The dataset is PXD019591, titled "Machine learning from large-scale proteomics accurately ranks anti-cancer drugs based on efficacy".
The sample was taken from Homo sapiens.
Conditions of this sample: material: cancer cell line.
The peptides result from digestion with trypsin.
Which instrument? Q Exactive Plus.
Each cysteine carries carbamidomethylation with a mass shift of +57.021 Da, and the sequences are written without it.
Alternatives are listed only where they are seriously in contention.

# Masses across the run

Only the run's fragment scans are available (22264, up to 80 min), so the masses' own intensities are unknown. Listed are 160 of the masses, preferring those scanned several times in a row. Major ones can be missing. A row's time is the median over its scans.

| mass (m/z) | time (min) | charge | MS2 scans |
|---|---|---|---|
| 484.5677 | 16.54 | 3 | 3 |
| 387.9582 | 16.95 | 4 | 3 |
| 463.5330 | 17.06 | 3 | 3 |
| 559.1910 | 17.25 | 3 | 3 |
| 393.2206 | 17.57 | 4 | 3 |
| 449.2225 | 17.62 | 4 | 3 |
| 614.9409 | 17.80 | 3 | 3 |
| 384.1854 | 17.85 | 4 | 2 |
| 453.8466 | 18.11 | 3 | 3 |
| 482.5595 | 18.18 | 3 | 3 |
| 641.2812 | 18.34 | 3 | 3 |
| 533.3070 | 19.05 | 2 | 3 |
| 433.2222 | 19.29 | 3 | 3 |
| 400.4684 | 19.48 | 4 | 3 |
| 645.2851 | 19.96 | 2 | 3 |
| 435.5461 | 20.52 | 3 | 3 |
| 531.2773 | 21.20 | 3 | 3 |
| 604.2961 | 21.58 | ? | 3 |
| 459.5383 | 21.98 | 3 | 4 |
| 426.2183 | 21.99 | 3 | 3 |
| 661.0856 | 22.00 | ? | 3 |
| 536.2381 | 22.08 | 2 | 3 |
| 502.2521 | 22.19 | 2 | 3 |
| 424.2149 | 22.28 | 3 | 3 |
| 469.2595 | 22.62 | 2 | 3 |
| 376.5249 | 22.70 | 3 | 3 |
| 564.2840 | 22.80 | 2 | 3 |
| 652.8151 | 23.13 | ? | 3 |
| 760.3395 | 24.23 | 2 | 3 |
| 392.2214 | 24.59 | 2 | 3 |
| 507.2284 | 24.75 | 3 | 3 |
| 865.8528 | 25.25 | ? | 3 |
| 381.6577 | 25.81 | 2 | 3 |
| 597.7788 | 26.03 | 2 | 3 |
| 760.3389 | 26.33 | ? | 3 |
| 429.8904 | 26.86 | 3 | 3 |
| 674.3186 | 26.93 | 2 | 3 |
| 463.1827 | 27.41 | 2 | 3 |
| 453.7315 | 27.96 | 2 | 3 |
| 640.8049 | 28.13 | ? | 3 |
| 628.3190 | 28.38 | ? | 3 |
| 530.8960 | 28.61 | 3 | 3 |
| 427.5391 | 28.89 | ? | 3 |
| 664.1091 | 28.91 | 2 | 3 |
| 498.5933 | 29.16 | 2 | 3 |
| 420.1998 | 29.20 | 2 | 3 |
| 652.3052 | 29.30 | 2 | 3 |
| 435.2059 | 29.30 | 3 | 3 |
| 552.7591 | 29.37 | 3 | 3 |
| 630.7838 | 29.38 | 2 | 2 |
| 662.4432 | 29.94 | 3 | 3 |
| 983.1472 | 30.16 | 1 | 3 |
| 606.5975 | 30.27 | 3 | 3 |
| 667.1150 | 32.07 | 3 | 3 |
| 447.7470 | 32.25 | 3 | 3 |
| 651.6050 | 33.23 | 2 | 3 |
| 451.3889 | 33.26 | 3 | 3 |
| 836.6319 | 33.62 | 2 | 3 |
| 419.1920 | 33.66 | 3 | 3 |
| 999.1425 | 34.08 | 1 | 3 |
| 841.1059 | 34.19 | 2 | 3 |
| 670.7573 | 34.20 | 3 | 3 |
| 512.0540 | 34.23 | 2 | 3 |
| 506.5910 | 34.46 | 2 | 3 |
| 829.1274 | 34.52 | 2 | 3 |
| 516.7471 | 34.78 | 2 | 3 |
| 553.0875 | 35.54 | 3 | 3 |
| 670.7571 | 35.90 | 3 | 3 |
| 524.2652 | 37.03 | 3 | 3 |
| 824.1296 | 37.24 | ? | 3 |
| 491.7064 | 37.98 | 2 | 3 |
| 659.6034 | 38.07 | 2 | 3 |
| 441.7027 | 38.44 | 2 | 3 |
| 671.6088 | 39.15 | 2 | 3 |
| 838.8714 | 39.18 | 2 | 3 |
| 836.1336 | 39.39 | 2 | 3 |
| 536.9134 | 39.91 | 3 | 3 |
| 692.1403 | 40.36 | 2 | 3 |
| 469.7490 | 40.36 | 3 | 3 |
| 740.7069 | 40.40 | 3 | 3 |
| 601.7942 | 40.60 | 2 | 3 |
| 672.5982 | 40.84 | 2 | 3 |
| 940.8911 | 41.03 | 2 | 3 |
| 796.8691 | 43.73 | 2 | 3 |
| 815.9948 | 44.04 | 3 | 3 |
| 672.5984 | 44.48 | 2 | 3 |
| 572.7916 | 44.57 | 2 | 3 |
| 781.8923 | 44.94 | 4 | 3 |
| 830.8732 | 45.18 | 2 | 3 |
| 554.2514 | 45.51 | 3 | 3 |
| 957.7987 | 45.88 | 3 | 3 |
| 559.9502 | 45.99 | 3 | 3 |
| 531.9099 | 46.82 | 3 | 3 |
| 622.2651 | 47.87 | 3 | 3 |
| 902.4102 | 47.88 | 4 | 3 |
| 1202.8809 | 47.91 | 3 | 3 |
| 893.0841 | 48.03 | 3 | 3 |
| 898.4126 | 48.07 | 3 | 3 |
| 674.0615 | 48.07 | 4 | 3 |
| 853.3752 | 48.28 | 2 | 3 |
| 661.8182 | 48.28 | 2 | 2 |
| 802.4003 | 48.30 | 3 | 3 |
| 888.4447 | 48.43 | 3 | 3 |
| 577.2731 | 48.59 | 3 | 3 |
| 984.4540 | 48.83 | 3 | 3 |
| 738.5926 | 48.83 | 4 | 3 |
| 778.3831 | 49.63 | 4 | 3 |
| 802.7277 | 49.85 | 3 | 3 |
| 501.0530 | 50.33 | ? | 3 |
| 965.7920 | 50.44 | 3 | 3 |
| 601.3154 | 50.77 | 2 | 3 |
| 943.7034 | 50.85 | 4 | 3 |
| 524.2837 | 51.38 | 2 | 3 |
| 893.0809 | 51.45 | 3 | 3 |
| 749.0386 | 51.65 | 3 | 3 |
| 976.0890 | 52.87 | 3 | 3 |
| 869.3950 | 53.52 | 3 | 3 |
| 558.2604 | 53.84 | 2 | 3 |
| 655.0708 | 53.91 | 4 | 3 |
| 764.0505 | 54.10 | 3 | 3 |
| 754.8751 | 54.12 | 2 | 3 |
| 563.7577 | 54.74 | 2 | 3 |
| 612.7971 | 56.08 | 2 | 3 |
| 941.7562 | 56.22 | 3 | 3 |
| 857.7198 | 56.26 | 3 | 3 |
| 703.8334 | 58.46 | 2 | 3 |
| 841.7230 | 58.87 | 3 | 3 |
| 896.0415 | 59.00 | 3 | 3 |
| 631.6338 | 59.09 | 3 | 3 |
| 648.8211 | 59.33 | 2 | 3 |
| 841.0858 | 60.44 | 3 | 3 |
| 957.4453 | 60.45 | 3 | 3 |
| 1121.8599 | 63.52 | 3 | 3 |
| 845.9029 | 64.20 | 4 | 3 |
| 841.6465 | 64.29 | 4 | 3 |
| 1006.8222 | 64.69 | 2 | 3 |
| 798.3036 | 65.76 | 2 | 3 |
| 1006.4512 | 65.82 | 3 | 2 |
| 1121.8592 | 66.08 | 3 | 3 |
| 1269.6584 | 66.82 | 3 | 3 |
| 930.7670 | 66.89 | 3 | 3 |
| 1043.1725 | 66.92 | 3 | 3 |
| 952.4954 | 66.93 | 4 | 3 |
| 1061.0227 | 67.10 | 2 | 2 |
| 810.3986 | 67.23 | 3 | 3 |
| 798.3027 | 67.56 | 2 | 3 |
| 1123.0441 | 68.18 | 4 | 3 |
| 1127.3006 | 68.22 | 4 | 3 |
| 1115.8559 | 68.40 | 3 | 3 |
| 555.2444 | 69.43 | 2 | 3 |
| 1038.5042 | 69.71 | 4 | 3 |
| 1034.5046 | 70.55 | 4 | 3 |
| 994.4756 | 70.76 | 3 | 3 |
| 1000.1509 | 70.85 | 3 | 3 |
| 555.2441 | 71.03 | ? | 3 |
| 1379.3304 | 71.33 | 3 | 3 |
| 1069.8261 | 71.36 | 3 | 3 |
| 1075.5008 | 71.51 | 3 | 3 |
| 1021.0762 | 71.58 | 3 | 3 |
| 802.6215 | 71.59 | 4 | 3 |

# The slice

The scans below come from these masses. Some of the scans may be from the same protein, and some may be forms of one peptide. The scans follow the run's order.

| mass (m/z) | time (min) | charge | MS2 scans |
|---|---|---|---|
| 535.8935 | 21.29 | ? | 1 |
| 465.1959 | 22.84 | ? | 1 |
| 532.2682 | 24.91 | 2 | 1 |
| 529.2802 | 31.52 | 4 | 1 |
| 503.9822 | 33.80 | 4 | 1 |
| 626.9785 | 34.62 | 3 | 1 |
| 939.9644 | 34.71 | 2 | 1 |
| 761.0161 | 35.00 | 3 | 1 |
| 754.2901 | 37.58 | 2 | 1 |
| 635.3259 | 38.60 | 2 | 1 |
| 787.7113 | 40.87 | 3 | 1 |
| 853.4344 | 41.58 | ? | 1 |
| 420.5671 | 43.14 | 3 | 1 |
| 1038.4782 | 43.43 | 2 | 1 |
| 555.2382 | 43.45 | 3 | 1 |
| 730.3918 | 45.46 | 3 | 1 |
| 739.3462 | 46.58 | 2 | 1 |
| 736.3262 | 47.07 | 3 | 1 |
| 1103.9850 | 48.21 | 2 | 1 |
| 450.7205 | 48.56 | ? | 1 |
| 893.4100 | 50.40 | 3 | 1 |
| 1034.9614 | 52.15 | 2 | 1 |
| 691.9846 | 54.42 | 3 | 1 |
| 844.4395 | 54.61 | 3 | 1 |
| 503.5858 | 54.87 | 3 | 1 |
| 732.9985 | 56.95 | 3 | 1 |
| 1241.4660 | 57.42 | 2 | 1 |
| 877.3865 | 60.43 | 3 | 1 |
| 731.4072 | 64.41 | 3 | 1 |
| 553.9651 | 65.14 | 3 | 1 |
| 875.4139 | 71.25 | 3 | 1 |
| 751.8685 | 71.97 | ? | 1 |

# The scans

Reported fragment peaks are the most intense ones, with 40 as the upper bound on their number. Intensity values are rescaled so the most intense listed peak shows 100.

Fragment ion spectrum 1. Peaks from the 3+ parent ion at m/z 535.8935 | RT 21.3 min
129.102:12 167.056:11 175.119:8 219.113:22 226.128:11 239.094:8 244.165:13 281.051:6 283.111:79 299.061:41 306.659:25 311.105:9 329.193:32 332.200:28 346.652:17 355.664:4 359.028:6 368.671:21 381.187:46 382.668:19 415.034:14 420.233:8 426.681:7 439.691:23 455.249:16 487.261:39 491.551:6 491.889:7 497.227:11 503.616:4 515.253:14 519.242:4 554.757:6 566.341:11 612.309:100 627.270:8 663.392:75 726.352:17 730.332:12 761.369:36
Leading candidate: S[Phospho]TTQASSHNPGEPGR (prob. 50%); alternatively ST[Phospho]TQASSHNPGEPGR (prob. 25%); alternatively STT[Phospho]QASSHNPGEPGR (prob. 20%)
Explained peaks (top candidate): y1 = 175.12, y6++ = 306.66, y3 = 329.19, b10-H3PO4++ = 497.23, y5 = 515.25, y10++ = 519.24, y11++ = 554.76, y6 = 612.31, y7 = 726.35

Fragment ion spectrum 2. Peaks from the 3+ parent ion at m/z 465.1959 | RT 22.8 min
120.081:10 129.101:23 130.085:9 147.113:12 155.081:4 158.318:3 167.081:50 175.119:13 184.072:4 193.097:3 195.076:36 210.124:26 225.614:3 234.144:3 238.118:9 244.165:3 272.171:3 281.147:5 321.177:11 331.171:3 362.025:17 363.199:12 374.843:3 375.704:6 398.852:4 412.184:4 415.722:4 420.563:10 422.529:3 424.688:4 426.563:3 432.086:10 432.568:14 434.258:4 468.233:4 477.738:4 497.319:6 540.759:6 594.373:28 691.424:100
Leading candidate: TNS[Phospho]GGGDGPHISSK (prob. 80%); alternatively T[Phospho]NSGGGDGPHISSK (prob. 5%)
Explained peaks (top candidate): y1-H2O = 129.10, y1-NH3 = 130.09, y1 = 147.11, y2 = 234.14, y3 = 321.18, y7++ = 363.20, y4 = 434.26, y10++ = 477.74, y12-H3PO4++ = 540.76

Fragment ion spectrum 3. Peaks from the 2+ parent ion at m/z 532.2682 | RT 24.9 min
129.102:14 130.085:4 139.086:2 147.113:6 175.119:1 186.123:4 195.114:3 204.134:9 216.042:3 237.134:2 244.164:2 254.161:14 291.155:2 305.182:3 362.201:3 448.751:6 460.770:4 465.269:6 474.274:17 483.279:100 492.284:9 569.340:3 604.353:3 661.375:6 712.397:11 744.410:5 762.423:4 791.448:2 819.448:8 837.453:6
Leading candidate: PRPAS[Phospho]LGTGK (prob. 99%)
Explained peaks: y1-H2O = 129.10, y1-NH3 = 130.09, y1 = 147.11, y2-H2O = 186.12, y2 = 204.13, b2-NH3 = 237.13, b2 = 254.16, y3 = 305.18, y4 = 362.20, p-H3PO4++ = 483.28, b6-H3PO4 = 604.35, b7-H3PO4 = 661.38, y8-H3PO4 = 712.40, b8-H3PO4 = 762.42, b9-H3PO4 = 819.45

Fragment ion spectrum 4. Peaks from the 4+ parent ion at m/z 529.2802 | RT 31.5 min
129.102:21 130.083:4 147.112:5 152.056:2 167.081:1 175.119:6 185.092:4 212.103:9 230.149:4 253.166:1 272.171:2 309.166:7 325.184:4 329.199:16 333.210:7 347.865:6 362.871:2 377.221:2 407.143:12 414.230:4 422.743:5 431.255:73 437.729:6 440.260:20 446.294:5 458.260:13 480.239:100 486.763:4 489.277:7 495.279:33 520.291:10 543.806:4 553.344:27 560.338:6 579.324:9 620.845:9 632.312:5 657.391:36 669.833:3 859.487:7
Leading candidate: KTKPPRPDS[Phospho]PATTPNISVK (prob. 98%)
Explained peaks: y1-H2O = 129.10, y1 = 147.11, b2 = 230.15, PNI internal = 325.18, y6++ = 329.20, y3 = 333.21, NISV internal = 414.23, y4 = 446.29, b9-H3PO4++ = 495.28, b10-H3PO4++ = 543.81, y5 = 560.34, b11-H3PO4++ = 579.32, y6 = 657.39, b12-H2O++ = 669.83, y8 = 859.49

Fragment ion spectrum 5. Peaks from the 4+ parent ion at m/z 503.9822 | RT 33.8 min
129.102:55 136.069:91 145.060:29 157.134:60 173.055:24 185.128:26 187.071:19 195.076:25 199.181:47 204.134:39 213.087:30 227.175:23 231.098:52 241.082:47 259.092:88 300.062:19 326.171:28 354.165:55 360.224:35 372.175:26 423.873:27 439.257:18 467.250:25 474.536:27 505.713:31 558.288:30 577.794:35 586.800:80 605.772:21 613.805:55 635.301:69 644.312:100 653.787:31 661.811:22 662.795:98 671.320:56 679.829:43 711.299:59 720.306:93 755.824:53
Leading candidate: unassigned

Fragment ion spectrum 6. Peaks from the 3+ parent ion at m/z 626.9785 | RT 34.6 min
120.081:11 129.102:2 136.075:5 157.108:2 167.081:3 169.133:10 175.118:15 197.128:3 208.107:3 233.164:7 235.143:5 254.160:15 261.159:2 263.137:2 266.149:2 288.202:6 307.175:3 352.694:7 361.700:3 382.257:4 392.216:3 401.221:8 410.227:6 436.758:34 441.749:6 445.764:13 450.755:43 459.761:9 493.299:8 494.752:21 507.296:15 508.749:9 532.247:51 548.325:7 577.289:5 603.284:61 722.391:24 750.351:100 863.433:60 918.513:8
Leading candidate: RPKPSSS[Phospho]PVIFAGGQDR (prob. 60%); alternatively RPKPS[Phospho]SSPVIFAGGQDR (prob. 20%); alternatively RPKPSS[Phospho]SPVIFAGGQDR (prob. 15%)
Explained peaks (top candidate): imm. F = 120.08, y1-H2O = 157.11, PV-CO internal = 169.13, y1 = 175.12, PV internal = 197.13, IF-CO internal = 233.16, b2 = 254.16, IF internal = 261.16, b7-H3PO4++ = 361.70, b3 = 382.26, b8-H3PO4++ = 410.23, b9-H3PO4++ = 459.76, b9++ = 508.75, y5 = 532.25, b5-H2O = 548.33, y6 = 603.28, b7-H3PO4 = 722.39, y7 = 750.35, y8 = 863.43, b9-H3PO4 = 918.51

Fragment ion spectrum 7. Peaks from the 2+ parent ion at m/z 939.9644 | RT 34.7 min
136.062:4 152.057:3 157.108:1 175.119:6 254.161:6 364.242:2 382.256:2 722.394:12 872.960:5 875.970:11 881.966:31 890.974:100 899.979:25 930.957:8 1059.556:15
Leading candidate: RPKPSSS[Phospho]PVIFAGGQDR (prob. 75%); alternatively RPKPS[Phospho]SSPVIFAGGQDR (prob. 5%); alternatively RPKPSS[Phospho]SPVIFAGGQDR (prob. 5%)
Explained peaks (top candidate): y1-H2O = 157.11, y1 = 175.12, b2 = 254.16, b3-H2O = 364.24, b3 = 382.26, b7-H3PO4 = 722.39, p-H3PO4++ = 890.97, p-H2O++ = 930.96, y10 = 1059.56

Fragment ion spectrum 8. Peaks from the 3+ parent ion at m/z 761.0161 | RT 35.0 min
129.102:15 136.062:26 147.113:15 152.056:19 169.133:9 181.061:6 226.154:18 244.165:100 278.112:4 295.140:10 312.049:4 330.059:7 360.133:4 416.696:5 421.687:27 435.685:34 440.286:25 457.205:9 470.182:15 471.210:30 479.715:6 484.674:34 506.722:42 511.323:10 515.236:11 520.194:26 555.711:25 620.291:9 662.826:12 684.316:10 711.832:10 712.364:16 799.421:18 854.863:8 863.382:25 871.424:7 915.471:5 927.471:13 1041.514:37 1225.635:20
Leading candidate: QS[Phospho]PFHGNHAAINQCQAPVPK (prob. 99%)
Explained peaks: y1-H2O = 129.10, y1 = 147.11, y2-H2O = 226.15, y2 = 244.17, b3-H3PO4 = 295.14, CQA internal = 360.13, y4 = 440.29, b9-H3PO4++ = 479.72, b8-NH3++ = 484.67, y5 = 511.32, b10-H3PO4++ = 515.24, b9-NH3++ = 520.19, b10-NH3++ = 555.71, y16++ = 871.42, y8 = 927.47, y9 = 1041.51, y11 = 1225.64

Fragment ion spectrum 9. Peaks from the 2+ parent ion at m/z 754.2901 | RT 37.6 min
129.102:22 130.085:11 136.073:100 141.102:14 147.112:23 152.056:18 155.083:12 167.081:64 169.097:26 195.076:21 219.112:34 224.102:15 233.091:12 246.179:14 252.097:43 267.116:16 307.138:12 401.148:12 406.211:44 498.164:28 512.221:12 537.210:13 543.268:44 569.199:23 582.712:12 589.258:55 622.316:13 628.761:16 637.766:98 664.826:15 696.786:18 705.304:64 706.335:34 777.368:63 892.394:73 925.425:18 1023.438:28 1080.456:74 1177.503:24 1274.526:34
Leading candidate: YS[Phospho]PGMDAYHCVK (prob. 99%)
Explained peaks: y1-H2O = 129.10, y1-NH3 = 130.09, imm. Y = 136.07, y1 = 147.11, PG internal = 155.08, b2-H3PO4 = 233.09, y2 = 246.18, PGMD internal = 401.15, y3 = 406.21, y8++ = 512.22, y4 = 543.27, b10-H3PO4++ = 582.71, y10++ = 589.26, p-H3PO4++ = 705.30, y5 = 706.34, y6 = 777.37, y7 = 892.39, y8 = 1023.44, y9 = 1080.46, y10 = 1177.50

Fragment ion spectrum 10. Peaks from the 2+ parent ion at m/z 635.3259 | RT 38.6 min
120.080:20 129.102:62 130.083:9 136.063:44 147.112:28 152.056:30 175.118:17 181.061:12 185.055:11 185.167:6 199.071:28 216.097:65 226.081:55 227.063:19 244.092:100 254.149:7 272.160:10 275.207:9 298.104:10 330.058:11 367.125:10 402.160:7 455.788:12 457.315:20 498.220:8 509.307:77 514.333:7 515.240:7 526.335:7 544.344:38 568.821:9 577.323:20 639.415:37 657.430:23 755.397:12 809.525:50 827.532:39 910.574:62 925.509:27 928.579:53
Leading candidate: NETGLLSS[Phospho]IKK (prob. 90%); alternatively NETGLLS[Phospho]SIKK (prob. 10%)
Explained peaks (top candidate): y1-H2O = 129.10, y1 = 147.11, a2 = 216.10, b2-H2O = 226.08, b2-NH3 = 227.06, b2 = 244.09, TGL-H2O internal = 254.15, TGL internal = 272.16, y2 = 275.21, b4 = 402.16, y4-H3PO4 = 457.32, b5-NH3 = 498.22, b5 = 515.24, y5-H3PO4 = 544.34, y6-H3PO4 = 657.43, y6 = 755.40, y8-H3PO4 = 827.53, y8 = 925.51, y9-H3PO4 = 928.58

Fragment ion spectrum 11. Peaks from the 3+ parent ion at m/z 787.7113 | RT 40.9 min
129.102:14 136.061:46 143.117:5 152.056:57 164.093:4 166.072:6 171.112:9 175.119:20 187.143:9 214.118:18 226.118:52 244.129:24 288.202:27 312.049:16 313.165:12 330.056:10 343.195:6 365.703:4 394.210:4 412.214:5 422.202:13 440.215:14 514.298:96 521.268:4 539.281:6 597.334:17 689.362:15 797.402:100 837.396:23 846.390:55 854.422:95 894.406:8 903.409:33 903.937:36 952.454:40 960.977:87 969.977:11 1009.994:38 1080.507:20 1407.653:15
Leading candidate: GSVVNVNPTNTRPQSDT[Phospho]PEIR (prob. 85%)
Explained peaks: y1 = 175.12, VN internal = 214.12, b3-H2O = 226.12, b3 = 244.13, y2 = 288.20, b4 = 343.20, b5-NH3 = 440.22, y4 = 514.30, b6-NH3 = 539.28, y5-H3PO4 = 597.33, y14-H3PO4++ = 797.40, y14++ = 846.39, y15-H3PO4++ = 854.42, y15-H2O++ = 894.41, y15++ = 903.41, y17-H3PO4++ = 960.98

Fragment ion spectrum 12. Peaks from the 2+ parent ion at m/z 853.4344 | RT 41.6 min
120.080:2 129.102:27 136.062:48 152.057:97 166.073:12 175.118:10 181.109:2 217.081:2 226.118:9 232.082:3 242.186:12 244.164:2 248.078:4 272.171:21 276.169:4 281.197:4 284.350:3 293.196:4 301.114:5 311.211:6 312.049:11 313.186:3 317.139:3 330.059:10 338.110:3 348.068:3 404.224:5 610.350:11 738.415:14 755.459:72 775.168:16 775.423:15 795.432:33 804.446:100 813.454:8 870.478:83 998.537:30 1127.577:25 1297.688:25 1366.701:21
Leading candidate: KLS[Phospho]GLEQPQGALQTR (prob. 99%)
Explained peaks: y1 = 175.12, QP internal = 226.12, b2 = 242.19, y2 = 276.17, b3-H3PO4 = 311.21, ALQ internal = 313.19, LS[Phospho]G internal = 338.11, y3 = 404.22, b6-H3PO4 = 610.35, b7-H3PO4 = 738.42, p-H3PO4++ = 804.45, y8 = 870.48, y9 = 998.54, y10 = 1127.58, y12 = 1297.69, y13-H3PO4 = 1366.70

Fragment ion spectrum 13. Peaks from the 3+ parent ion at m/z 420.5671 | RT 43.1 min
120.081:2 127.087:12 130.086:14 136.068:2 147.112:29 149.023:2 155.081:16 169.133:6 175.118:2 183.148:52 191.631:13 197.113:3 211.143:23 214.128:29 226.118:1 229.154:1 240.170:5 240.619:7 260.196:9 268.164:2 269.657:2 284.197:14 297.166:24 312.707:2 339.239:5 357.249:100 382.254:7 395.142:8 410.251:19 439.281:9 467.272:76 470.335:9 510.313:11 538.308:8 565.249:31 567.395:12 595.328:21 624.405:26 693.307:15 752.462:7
Leading candidate: RGT[Phospho]IGAGPIPIK (prob. 99%)
Explained peaks: GP-CO internal = 127.09, y1-NH3 = 130.09, y1 = 147.11, GP internal = 155.08, PI-CO internal = 183.15, PI internal = 211.14, b2 = 214.13, AGP internal = 226.12, y2 = 260.20, GPI internal = 268.16, b6-H3PO4++ = 269.66, y5++ = 284.20, b3-H3PO4 = 297.17, y6++ = 312.71, y3-H2O = 339.24, y3 = 357.25, b3 = 395.14, b4-H3PO4 = 410.25, b5-H3PO4 = 467.27, y4 = 470.34, b6-H3PO4 = 538.31, b5 = 565.25, b7-H3PO4 = 595.33, y6 = 624.41, b7 = 693.31, y8 = 752.46

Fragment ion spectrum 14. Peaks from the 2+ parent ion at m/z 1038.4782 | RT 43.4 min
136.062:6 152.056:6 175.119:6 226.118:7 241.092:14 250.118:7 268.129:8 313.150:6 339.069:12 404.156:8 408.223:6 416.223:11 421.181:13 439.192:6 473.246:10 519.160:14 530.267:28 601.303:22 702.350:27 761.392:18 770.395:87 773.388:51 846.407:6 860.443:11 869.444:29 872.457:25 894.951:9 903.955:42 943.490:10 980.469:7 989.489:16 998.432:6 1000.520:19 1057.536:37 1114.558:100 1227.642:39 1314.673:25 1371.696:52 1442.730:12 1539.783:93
Leading candidate: NGS[Phospho]PTPAGSLGGGAVATAGGPGSR (prob. 98%)
Explained peaks: y1 = 175.12, PAG internal = 226.12, b3-H3PO4 = 241.09, PAGS internal = 313.15, b3 = 339.07, y4 = 416.22, b5-H3PO4 = 439.19, y5 = 473.25, b5-H2O = 519.16, y6 = 530.27, y7 = 601.30, y8 = 702.35, y19-H2O++ = 761.39, y19++ = 770.40, y9 = 773.39, y21-H2O++ = 860.44, y21++ = 869.44, y10 = 872.46, y22-H3PO4++ = 903.96, y11 = 943.49, p-H3PO4++ = 989.49, y12 = 1000.52, y13 = 1057.54, y14 = 1114.56, y15 = 1227.64, y16 = 1314.67, y17 = 1371.70, y18 = 1442.73, y19 = 1539.78

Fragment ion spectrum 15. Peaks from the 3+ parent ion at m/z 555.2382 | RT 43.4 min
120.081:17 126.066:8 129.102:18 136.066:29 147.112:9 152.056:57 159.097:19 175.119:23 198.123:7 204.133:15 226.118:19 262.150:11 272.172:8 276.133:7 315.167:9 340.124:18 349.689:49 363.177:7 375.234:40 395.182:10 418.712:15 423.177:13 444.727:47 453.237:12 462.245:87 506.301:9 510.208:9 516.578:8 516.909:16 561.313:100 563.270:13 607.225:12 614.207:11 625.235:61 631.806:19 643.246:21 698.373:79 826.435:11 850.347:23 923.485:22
Leading candidate: S[Phospho]SFHSDPQHWLSR (prob. 55%); alternatively SS[Phospho]FHSDPQHWLSR (prob. 45%)
Explained peaks (top candidate): imm. F = 120.08, y1 = 175.12, PQ-CO internal = 198.12, PQ internal = 226.12, y2 = 262.15, HSD internal = 340.12, y5++ = 349.69, PQH internal = 363.18, y3 = 375.23, y7-H2O++ = 453.24, y7++ = 462.25, y4 = 561.31, y9++ = 563.27, y10++ = 631.81, b6-H3PO4 = 643.25, y5 = 698.37, y6 = 826.44, y7 = 923.49

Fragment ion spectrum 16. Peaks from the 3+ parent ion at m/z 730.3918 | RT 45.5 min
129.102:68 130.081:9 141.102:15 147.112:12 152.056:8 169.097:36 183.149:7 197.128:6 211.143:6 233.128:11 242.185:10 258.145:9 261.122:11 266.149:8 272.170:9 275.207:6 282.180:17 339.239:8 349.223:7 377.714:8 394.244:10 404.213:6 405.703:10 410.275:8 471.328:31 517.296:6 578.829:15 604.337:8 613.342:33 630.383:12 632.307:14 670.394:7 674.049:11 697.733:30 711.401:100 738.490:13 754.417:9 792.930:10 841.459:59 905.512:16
Leading candidate: APLKPYPVS[Phospho]PSDKVLIQEK (prob. 98%)
Explained peaks: y1-H2O = 129.10, a2 = 141.10, y1 = 147.11, b2 = 169.10, PL-CO internal = 183.15, b4-NH3++ = 197.13, PL internal = 211.14, PY-CO internal = 233.13, LK internal = 242.19, y2-H2O = 258.15, PY internal = 261.12, b3 = 282.18, PLK internal = 339.24, y3 = 404.21, b4 = 410.28, y4 = 517.30, y10++ = 578.83, y11-H3PO4++ = 613.34, y5 = 630.38, b6 = 670.39, p-H3PO4+++ = 697.73, y13-H3PO4++ = 711.40, y14-H3PO4++ = 792.93, y15-H3PO4++ = 841.46, y16-H3PO4++ = 905.51

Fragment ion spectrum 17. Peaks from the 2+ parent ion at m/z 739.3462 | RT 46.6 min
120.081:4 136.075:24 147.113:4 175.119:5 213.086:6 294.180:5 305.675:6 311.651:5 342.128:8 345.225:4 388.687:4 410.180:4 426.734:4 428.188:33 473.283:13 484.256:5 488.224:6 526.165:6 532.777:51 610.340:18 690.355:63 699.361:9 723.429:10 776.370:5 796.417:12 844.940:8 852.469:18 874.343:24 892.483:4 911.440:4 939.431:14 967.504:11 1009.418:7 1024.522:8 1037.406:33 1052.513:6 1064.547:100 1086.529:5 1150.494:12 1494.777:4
Leading candidate: GY[Phospho]IPDELHQVAR (prob. 99%)
Explained peaks: imm. Y = 136.08, y1 = 175.12, PD internal = 213.09, PDE internal = 342.13, y3 = 345.23, y7++ = 426.73, y4 = 473.28, y8++ = 484.26, y9++ = 532.78, y5 = 610.34, p-H3PO4++ = 690.36, y6 = 723.43, y7 = 852.47, y8 = 967.50, y9 = 1064.55

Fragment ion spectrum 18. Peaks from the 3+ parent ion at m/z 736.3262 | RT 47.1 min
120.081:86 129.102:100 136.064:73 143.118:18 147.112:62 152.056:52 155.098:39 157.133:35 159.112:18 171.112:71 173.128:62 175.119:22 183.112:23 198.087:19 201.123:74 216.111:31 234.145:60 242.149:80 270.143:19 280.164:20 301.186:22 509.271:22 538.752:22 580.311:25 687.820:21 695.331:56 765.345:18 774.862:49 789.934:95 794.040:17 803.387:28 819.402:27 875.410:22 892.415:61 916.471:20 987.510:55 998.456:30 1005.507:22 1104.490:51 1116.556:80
Leading candidate: LSSVSSHDSGFIS[Phospho]QDAFQSK (prob. 99%)
Explained peaks: imm. F = 120.08, y1-H2O = 129.10, y1 = 147.11, a2 = 173.13, b2-H2O = 183.11, b2 = 201.12, y2 = 234.15, b3-H2O = 270.14, y4 = 509.27, y5 = 580.31, y6 = 695.33, b15-H3PO4++ = 765.35, y14-H3PO4++ = 774.86, y8-H3PO4 = 892.42, y19-H3PO4++ = 998.46, y9-H3PO4 = 1005.51, b11 = 1104.49

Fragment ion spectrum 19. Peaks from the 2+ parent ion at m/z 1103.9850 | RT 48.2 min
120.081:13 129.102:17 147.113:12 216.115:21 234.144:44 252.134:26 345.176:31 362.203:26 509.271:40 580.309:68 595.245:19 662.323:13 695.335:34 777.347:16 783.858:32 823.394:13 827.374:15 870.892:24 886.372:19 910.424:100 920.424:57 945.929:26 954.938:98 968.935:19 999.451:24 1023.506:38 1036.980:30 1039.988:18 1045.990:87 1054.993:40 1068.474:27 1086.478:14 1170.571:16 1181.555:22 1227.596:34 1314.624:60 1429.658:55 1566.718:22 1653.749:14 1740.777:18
Same neutral mass as scan 18, in a different charge state. A modification may sit on another residue here, which would move the fragments between the two sites. The peaks in common include scan 18's y1, y2, y4, y5 and y6.
Leading candidate: LSS[Phospho]VSSHDSGFISQDAFQSK (prob. 95%); alternatively LS[Phospho]SVSSHDSGFISQDAFQSK (prob. 5%)
Explained peaks (top candidate): imm. F = 120.08, y1-H2O = 129.10, y1 = 147.11, y2 = 234.14, y3-NH3 = 345.18, y3 = 362.20, y4 = 509.27, y5 = 580.31, y6 = 695.34, y14++ = 783.86, y7 = 823.39, y15++ = 827.37, y16++ = 870.89, y8 = 910.42, y17++ = 920.42, y18-H3PO4++ = 954.94, y9 = 1023.51, p-H3PO4++ = 1054.99, b11-H3PO4 = 1086.48, y10 = 1170.57, y11 = 1227.60, y12 = 1314.62, y13 = 1429.66, y14 = 1566.72, y15 = 1653.75, y16 = 1740.78

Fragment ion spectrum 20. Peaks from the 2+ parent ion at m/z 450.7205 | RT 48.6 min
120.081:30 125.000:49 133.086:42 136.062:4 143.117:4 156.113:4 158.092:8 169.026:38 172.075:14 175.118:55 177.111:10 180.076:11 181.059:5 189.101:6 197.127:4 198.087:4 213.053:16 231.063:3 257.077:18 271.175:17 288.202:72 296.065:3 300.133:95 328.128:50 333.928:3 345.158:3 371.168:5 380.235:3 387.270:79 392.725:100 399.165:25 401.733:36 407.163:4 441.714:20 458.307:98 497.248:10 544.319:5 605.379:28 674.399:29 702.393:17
Leading candidate: QS[Phospho]FAVLR (prob. 99%)
Explained peaks: imm. F = 120.08, y1-NH3 = 158.09, y1 = 175.12, b2-H3PO4 = 198.09, y2-NH3 = 271.18, y2 = 288.20, b2 = 296.07, b3-H3PO4 = 345.16, y3 = 387.27, p-H3PO4++ = 401.73, p-H2O++ = 441.71, y4 = 458.31, y5 = 605.38, y6-H3PO4 = 674.40

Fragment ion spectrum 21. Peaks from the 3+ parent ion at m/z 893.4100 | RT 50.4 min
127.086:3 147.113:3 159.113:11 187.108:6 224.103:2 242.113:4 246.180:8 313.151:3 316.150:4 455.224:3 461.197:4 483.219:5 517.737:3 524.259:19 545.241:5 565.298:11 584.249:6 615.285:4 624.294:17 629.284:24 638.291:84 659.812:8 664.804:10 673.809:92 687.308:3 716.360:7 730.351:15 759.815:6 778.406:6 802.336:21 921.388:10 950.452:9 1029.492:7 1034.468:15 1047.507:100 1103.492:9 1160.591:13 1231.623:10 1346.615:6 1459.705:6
Leading candidate: no peptide assigned

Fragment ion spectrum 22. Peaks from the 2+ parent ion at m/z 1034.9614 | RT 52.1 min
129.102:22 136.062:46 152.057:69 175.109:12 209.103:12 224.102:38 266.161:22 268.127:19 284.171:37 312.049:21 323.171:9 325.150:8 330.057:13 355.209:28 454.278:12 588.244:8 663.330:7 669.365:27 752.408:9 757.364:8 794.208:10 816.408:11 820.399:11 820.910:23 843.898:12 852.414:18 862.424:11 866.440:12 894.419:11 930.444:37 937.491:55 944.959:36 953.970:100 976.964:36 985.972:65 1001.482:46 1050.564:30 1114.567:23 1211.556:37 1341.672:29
Leading candidate: S[Phospho]PTGPSNSFLANM[Oxidation]GGTVAHK (prob. 85%); alternatively SPT[Phospho]GPSNSFLANM[Oxidation]GGTVAHK (prob. 10%)
Explained peaks (top candidate): y1-H2O = 129.10, y2-H2O = 266.16, b3-H3PO4 = 268.13, y2 = 284.17, b4-H3PO4 = 325.15, y3 = 355.21, y4 = 454.28, y7 = 669.37, y8-CH4SO = 752.41, y8 = 816.41, y17-NH3++ = 843.90, y17++ = 852.41, y18-NH3++ = 894.42, y9 = 930.44, y10-CH4SO = 937.49, p-H3PO4++ = 985.97, y10 = 1001.48, y11-CH4SO = 1050.56, y11 = 1114.57

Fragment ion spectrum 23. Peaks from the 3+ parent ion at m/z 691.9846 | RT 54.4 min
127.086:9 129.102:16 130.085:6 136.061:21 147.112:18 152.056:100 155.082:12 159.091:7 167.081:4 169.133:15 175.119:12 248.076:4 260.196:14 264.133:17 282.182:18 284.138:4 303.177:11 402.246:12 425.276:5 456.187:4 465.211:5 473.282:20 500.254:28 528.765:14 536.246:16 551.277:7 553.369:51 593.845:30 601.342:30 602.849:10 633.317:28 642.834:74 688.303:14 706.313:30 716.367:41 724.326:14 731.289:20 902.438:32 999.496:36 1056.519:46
Leading candidate: S[Phospho]PPGSGASTPVGPWDQAVQR (prob. 80%); alternatively SPPGSGAST[Phospho]PVGPWDQAVQR (prob. 10%)
Explained peaks (top candidate): PG-CO internal = 127.09, PG internal = 155.08, imm. W = 159.09, b2-H3PO4 = 167.08, y1 = 175.12, b3-H3PO4 = 264.13, PW internal = 284.14, y2 = 303.18, y3 = 402.25, GPWD internal = 456.19, b6-H3PO4 = 465.21, y4 = 473.28, y8++ = 500.25, y9++ = 528.77, b7-H3PO4 = 536.25, y5 = 601.34, y6 = 716.37, b9-H3PO4 = 724.33, y7 = 902.44, y8 = 999.50, y9 = 1056.52

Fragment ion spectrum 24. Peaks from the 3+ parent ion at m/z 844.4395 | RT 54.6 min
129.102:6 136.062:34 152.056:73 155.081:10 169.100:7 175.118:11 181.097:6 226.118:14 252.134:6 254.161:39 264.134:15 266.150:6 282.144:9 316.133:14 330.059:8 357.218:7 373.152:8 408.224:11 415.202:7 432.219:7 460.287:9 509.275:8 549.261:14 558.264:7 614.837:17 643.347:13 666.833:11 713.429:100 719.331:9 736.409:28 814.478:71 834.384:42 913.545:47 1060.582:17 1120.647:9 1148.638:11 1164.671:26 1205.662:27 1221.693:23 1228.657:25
Leading candidate: RPAS[Phospho]TAGLPTTLGPAM[Oxidation]VTPGVATIR (prob. 60%); alternatively RPAST[Phospho]AGLPTTLGPAM[Oxidation]VTPGVATIR (prob. 30%)
Explained peaks (top candidate): GP internal = 155.08, y1 = 175.12, GPA internal = 226.12, b2 = 254.16, PAM[Oxidation] internal = 316.13, y7++ = 357.22, GPAM[Oxidation] internal = 373.15, PAM[Oxidation]V internal = 415.20, y4 = 460.29, b11-H2O++ = 558.26, y12++ = 614.84, y13++ = 643.35, y7 = 713.43, b8-H3PO4 = 736.41, y8 = 814.48, b8 = 834.38, y9 = 913.55, y10 = 1060.58, b12-H3PO4 = 1148.64, y12-CH4SO = 1164.67, b13-H3PO4 = 1205.66, y13-CH4SO = 1221.69, y12 = 1228.66

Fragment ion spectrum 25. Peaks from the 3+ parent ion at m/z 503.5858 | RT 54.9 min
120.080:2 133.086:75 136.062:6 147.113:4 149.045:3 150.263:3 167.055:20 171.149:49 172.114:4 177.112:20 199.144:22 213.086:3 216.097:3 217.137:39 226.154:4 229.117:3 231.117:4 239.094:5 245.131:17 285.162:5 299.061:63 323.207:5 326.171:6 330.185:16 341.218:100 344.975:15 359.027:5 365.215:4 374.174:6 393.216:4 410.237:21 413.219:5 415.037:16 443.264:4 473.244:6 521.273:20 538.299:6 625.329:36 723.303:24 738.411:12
Leading candidate: VVMLETLSQS[Phospho]PPK (prob. 98%)
Explained peaks: y1 = 147.11, a2 = 171.15, b2 = 199.14, SQ internal = 216.10, ML-CO internal = 217.14, y2-H2O = 226.15, VM internal = 231.12, ML internal = 245.13, y3-H2O = 323.21, b3 = 330.19, y3 = 341.22, MLE internal = 374.17, y4-H3PO4 = 410.24, b4 = 443.26, VMLE internal = 473.24, y5-H3PO4 = 538.30, y6-H3PO4 = 625.33, y6 = 723.30, y7-H3PO4 = 738.41

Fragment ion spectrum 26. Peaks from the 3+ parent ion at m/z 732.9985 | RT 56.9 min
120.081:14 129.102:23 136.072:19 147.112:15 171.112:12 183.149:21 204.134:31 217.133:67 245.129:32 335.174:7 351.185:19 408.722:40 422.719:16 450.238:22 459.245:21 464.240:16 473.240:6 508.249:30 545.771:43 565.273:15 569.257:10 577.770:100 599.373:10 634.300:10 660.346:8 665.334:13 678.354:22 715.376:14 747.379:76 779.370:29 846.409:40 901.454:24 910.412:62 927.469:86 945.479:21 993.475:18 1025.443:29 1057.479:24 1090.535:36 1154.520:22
Leading candidate: LGAHEGLS[Phospho]PTPFMNSNLM[Oxidation]GK (prob. 95%)
Explained peaks: imm. F = 120.08, y1-H2O = 129.10, y1 = 147.11, b2 = 171.11, y2 = 204.13, PF-CO internal = 217.13, PF internal = 245.13, b9-H3PO4++ = 422.72, b10-H3PO4++ = 473.24, b5 = 508.25, y10-CH4SO++ = 545.77, b6 = 565.27, y10-NH3++ = 569.26, y10++ = 577.77, b7-H2O = 660.35, y6 = 665.33, b7 = 678.35, y7-CH4SO = 715.38, b8-H3PO4 = 747.38, y7 = 779.37, y8-CH4SO = 846.41, y8 = 910.41, b10-H3PO4 = 945.48, y9-CH4SO = 993.48, b10-H2O = 1025.44, y9 = 1057.48, y10-CH4SO = 1090.54, y10 = 1154.52

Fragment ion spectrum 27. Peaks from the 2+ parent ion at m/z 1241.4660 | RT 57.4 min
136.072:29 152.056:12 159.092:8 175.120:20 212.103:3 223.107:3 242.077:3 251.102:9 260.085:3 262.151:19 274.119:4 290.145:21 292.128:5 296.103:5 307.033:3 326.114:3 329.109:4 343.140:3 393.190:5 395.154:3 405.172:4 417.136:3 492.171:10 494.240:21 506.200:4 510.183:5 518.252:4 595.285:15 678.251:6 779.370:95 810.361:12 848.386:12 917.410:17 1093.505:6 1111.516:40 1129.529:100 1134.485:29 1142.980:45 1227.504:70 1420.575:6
Leading candidate: GSDYSWS[Phospho]YQTPPSS[Phospho]PSTTMSR (prob. 35%); alternatively GSDYSWSYQT[Phospho]PPSS[Phospho]PSTTMSR (prob. 30%); alternatively GSDYSWSY[Phospho]QTPPSS[Phospho]PSTTMSR (prob. 25%)
Explained peaks (top candidate): imm. W = 159.09, y1 = 175.12, YS-CO internal = 223.11, b3-H2O = 242.08, YS internal = 251.10, b3 = 260.09, y2 = 262.15, SW internal = 274.12, YQ internal = 292.13, y3 = 393.19, b5-H2O = 492.17, y4 = 494.24, b5 = 510.18, y5 = 595.29, b6-H2O = 678.25, y7 = 779.37, y8-H3PO4 = 848.39, y11-H3PO4 = 1129.53, y11 = 1227.50

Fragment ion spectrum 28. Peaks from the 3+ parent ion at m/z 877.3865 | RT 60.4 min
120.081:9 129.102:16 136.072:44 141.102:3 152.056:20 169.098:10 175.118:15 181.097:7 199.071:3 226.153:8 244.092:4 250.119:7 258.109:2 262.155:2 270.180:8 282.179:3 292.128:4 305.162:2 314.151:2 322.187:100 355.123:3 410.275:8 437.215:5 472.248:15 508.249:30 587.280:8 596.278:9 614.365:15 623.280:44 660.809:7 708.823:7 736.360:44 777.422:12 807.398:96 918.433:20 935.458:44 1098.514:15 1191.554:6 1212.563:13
Leading candidate: KPALGFYDTS[Phospho]EENYQALDADFR (prob. 50%); alternatively KPALGFYDT[Phospho]SEENYQALDADFR (prob. 45%)
Explained peaks (top candidate): imm. F = 120.08, PA-CO internal = 141.10, PA internal = 169.10, y1 = 175.12, b2 = 226.15, EN internal = 244.09, PAL internal = 282.18, YQ internal = 292.13, y2-NH3 = 305.16, y2 = 322.19, b4 = 410.28, y3 = 437.22, y4 = 508.25, b11-H3PO4++ = 596.28, b6 = 614.37, y5 = 623.28, b12-H3PO4++ = 660.81, y6 = 736.36, b7 = 777.42, y7 = 807.40, y8-NH3 = 918.43, y8 = 935.46, y9 = 1098.51, b11-H3PO4 = 1191.55, y10 = 1212.56

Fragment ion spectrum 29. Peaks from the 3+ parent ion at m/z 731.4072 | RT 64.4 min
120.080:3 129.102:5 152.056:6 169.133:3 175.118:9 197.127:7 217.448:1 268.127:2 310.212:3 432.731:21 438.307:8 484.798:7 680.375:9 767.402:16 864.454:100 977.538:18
Leading candidate: KPVIPVLS[Phospho]STILPSTYQIR (prob. 40%); alternatively KPVIPVLSS[Phospho]TILPSTYQIR (prob. 35%); alternatively KPVIPVLSST[Phospho]ILPSTYQIR (prob. 10%)
Explained peaks (top candidate): PV-CO internal = 169.13, y1 = 175.12, PV internal = 197.13, PVI internal = 310.21, y7++ = 432.73, b4 = 438.31, y5 = 680.38, y6 = 767.40, y7 = 864.45, y8 = 977.54

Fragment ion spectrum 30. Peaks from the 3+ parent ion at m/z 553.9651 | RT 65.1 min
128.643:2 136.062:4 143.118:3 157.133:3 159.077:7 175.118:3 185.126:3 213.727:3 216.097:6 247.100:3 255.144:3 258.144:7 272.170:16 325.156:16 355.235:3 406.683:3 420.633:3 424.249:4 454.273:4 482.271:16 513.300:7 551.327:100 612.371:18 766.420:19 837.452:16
Leading candidate: TGVLAAVLASQPS[Phospho]IPR (prob. 99%)
Explained peaks: LA-CO internal = 157.13, b2 = 159.08, y1 = 175.12, LA internal = 185.13, SQ internal = 216.10, y2-NH3 = 255.14, b3 = 258.14, y2 = 272.17, y5++ = 325.16, VLAA internal = 355.24, y4-H3PO4 = 454.27, b6 = 513.30, y5-H3PO4 = 551.33, b7 = 612.37, y7-H3PO4 = 766.42, y8-H3PO4 = 837.45

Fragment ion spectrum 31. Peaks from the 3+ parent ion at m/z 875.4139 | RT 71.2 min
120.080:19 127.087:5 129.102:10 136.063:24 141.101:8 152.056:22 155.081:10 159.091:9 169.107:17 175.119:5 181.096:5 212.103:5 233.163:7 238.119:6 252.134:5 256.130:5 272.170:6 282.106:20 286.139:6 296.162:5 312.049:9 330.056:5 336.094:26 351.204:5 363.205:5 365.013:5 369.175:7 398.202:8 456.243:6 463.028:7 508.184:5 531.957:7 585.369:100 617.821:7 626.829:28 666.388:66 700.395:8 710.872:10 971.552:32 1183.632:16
Leading candidate: FLQTEDSWVPAS[Phospho]PDTGLDPLTVR (prob. 90%)
Explained peaks: imm. F = 120.08, imm. W = 159.09, y1 = 175.12, a2 = 233.16, GLD internal = 286.14, PAS[Phospho] internal = 336.09, y5 = 585.37, y12-H3PO4++ = 626.83, y6 = 700.40, y14-H3PO4++ = 710.87, y9 = 971.55, y11 = 1183.63

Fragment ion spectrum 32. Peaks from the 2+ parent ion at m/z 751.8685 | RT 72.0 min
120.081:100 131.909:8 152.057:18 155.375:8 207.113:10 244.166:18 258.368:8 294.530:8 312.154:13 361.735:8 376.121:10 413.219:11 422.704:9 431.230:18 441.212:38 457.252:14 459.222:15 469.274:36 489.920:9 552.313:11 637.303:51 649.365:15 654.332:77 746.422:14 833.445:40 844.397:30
Leading candidate: [Gln->pyro-Glu]-QLSFISPPT[Phospho]PQPK (prob. 99%)
Explained peaks: imm. F = 120.08, b2-H2O = 207.11, y2 = 244.17, b3 = 312.15, y7++ = 422.70, a4 = 431.23, b4-H2O = 441.21, b4 = 459.22, y4 = 469.27, y5-H3PO4 = 552.31, y6-H3PO4 = 649.37, y7-H3PO4 = 746.42, y8-H3PO4 = 833.45, y7 = 844.40

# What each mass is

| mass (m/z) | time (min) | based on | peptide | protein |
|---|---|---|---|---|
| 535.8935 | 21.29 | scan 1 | S[Phospho]TTQASSHNPGEPGR (site uncertain) | SARG |
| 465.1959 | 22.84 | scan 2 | TNS[Phospho]GGGDGPHISSK (site uncertain) | RBM33 |
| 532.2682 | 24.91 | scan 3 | PRPAS[Phospho]LGTGK | SARG |
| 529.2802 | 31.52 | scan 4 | KTKPPRPDS[Phospho]PATTPNISVK | ELF1 |
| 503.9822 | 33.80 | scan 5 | unassigned | - |
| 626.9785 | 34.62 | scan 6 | RPKPSSS[Phospho]PVIFAGGQDR (site uncertain) | PCBP2 |
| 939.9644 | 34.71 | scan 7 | RPKPSSS[Phospho]PVIFAGGQDR (site uncertain) | PCBP2 |
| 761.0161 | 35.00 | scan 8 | QS[Phospho]PFHGNHAAINQCQAPVPK | FAM117B |
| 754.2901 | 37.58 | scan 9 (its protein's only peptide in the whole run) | YS[Phospho]PGMDAYHCVK | GFI1B (rests on one peptide) |
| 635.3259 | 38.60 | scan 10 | NETGLLSS[Phospho]IKK (site uncertain) | CTDSPL2 |
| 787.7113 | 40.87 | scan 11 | GSVVNVNPTNTRPQSDT[Phospho]PEIR | MAP4K4 |
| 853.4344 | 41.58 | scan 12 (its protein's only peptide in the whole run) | KLS[Phospho]GLEQPQGALQTR | WDR74 (rests on one peptide) |
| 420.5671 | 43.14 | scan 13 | RGT[Phospho]IGAGPIPIK | MTSS1 |
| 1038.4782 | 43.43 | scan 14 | NGS[Phospho]PTPAGSLGGGAVATAGGPGSR | FAM117B |
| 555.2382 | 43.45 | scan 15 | S[Phospho]SFHSDPQHWLSR (site uncertain) | SARG |
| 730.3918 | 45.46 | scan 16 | APLKPYPVS[Phospho]PSDKVLIQEK | IARS1 |
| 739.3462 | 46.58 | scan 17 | GY[Phospho]IPDELHQVAR | MAP3K2 |
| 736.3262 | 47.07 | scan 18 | LSSVSSHDSGFIS[Phospho]QDAFQSK | MTSS1 |
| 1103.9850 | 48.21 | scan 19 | LSS[Phospho]VSSHDSGFISQDAFQSK (site uncertain) | MTSS1 |
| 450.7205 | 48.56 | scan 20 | QS[Phospho]FAVLR | SSH3 |
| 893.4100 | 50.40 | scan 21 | unassigned | - |
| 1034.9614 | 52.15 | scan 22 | S[Phospho]PTGPSNSFLANM[Oxidation]GGTVAHK (site uncertain) | RBM17 |
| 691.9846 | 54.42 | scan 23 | S[Phospho]PPGSGASTPVGPWDQAVQR (site uncertain) | SSH3 |
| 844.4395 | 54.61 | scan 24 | RPAS[Phospho]TAGLPTTLGPAM[Oxidation]VTPGVATIR (site uncertain) | MTSS1 |
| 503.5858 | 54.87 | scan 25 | VVMLETLSQS[Phospho]PPK | PCBP2 |
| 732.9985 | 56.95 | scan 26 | LGAHEGLS[Phospho]PTPFMNSNLM[Oxidation]GK | TCF12 |
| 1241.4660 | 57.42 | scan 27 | GSDYSWS[Phospho]YQTPPSS[Phospho]PSTTMSR (site uncertain) | MTSS1 |
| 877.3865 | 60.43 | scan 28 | KPALGFYDTS[Phospho]EENYQALDADFR (site uncertain) | CDC5L |
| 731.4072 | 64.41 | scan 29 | KPVIPVLS[Phospho]STILPSTYQIR (site uncertain) | PIK3R4 |
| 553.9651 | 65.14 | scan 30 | TGVLAAVLASQPS[Phospho]IPR | REPS1 |
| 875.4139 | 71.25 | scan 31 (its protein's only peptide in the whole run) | FLQTEDSWVPAS[Phospho]PDTGLDPLTVR | RPP25L (rests on one peptide) |
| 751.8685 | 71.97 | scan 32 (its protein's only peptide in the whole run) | [Gln->pyro-Glu]-QLSFISPPT[Phospho]PQPK | PRPF3 (rests on one peptide) |

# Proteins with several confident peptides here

- Scans 1, 3 and 15: 3 peptides of Specifically androgen-regulated gene protein (SARG, Q9BW04). These scans cover residues 149-163, 312-324 and 528-537 of its 601 residues.
- Scans 6, 7 and 25: 2 peptides of Poly(rC)-binding protein 2 (PCBP2, Q15366). These scans cover residues 164-176 and 183-199 of its 365 residues.
- Scans 8 and 14: 2 peptides of Protein FAM117B (FAM117B, Q6P1L5). These scans cover residues 8-31 and 306-325 of its 589 residues.
- Scans 13, 18, 19, 24 and 27: 4 peptides of Protein MTSS 1 (MTSS1, O43312). These scans cover residues 249-269, 314-333, 566-590 and 601-612 of its 755 residues.
- Scans 20 and 23: 2 peptides of Protein phosphatase Slingshot homolog 3 (SSH3, Q8TE77). These scans cover residues 9-28 and 36-42 of its 659 residues.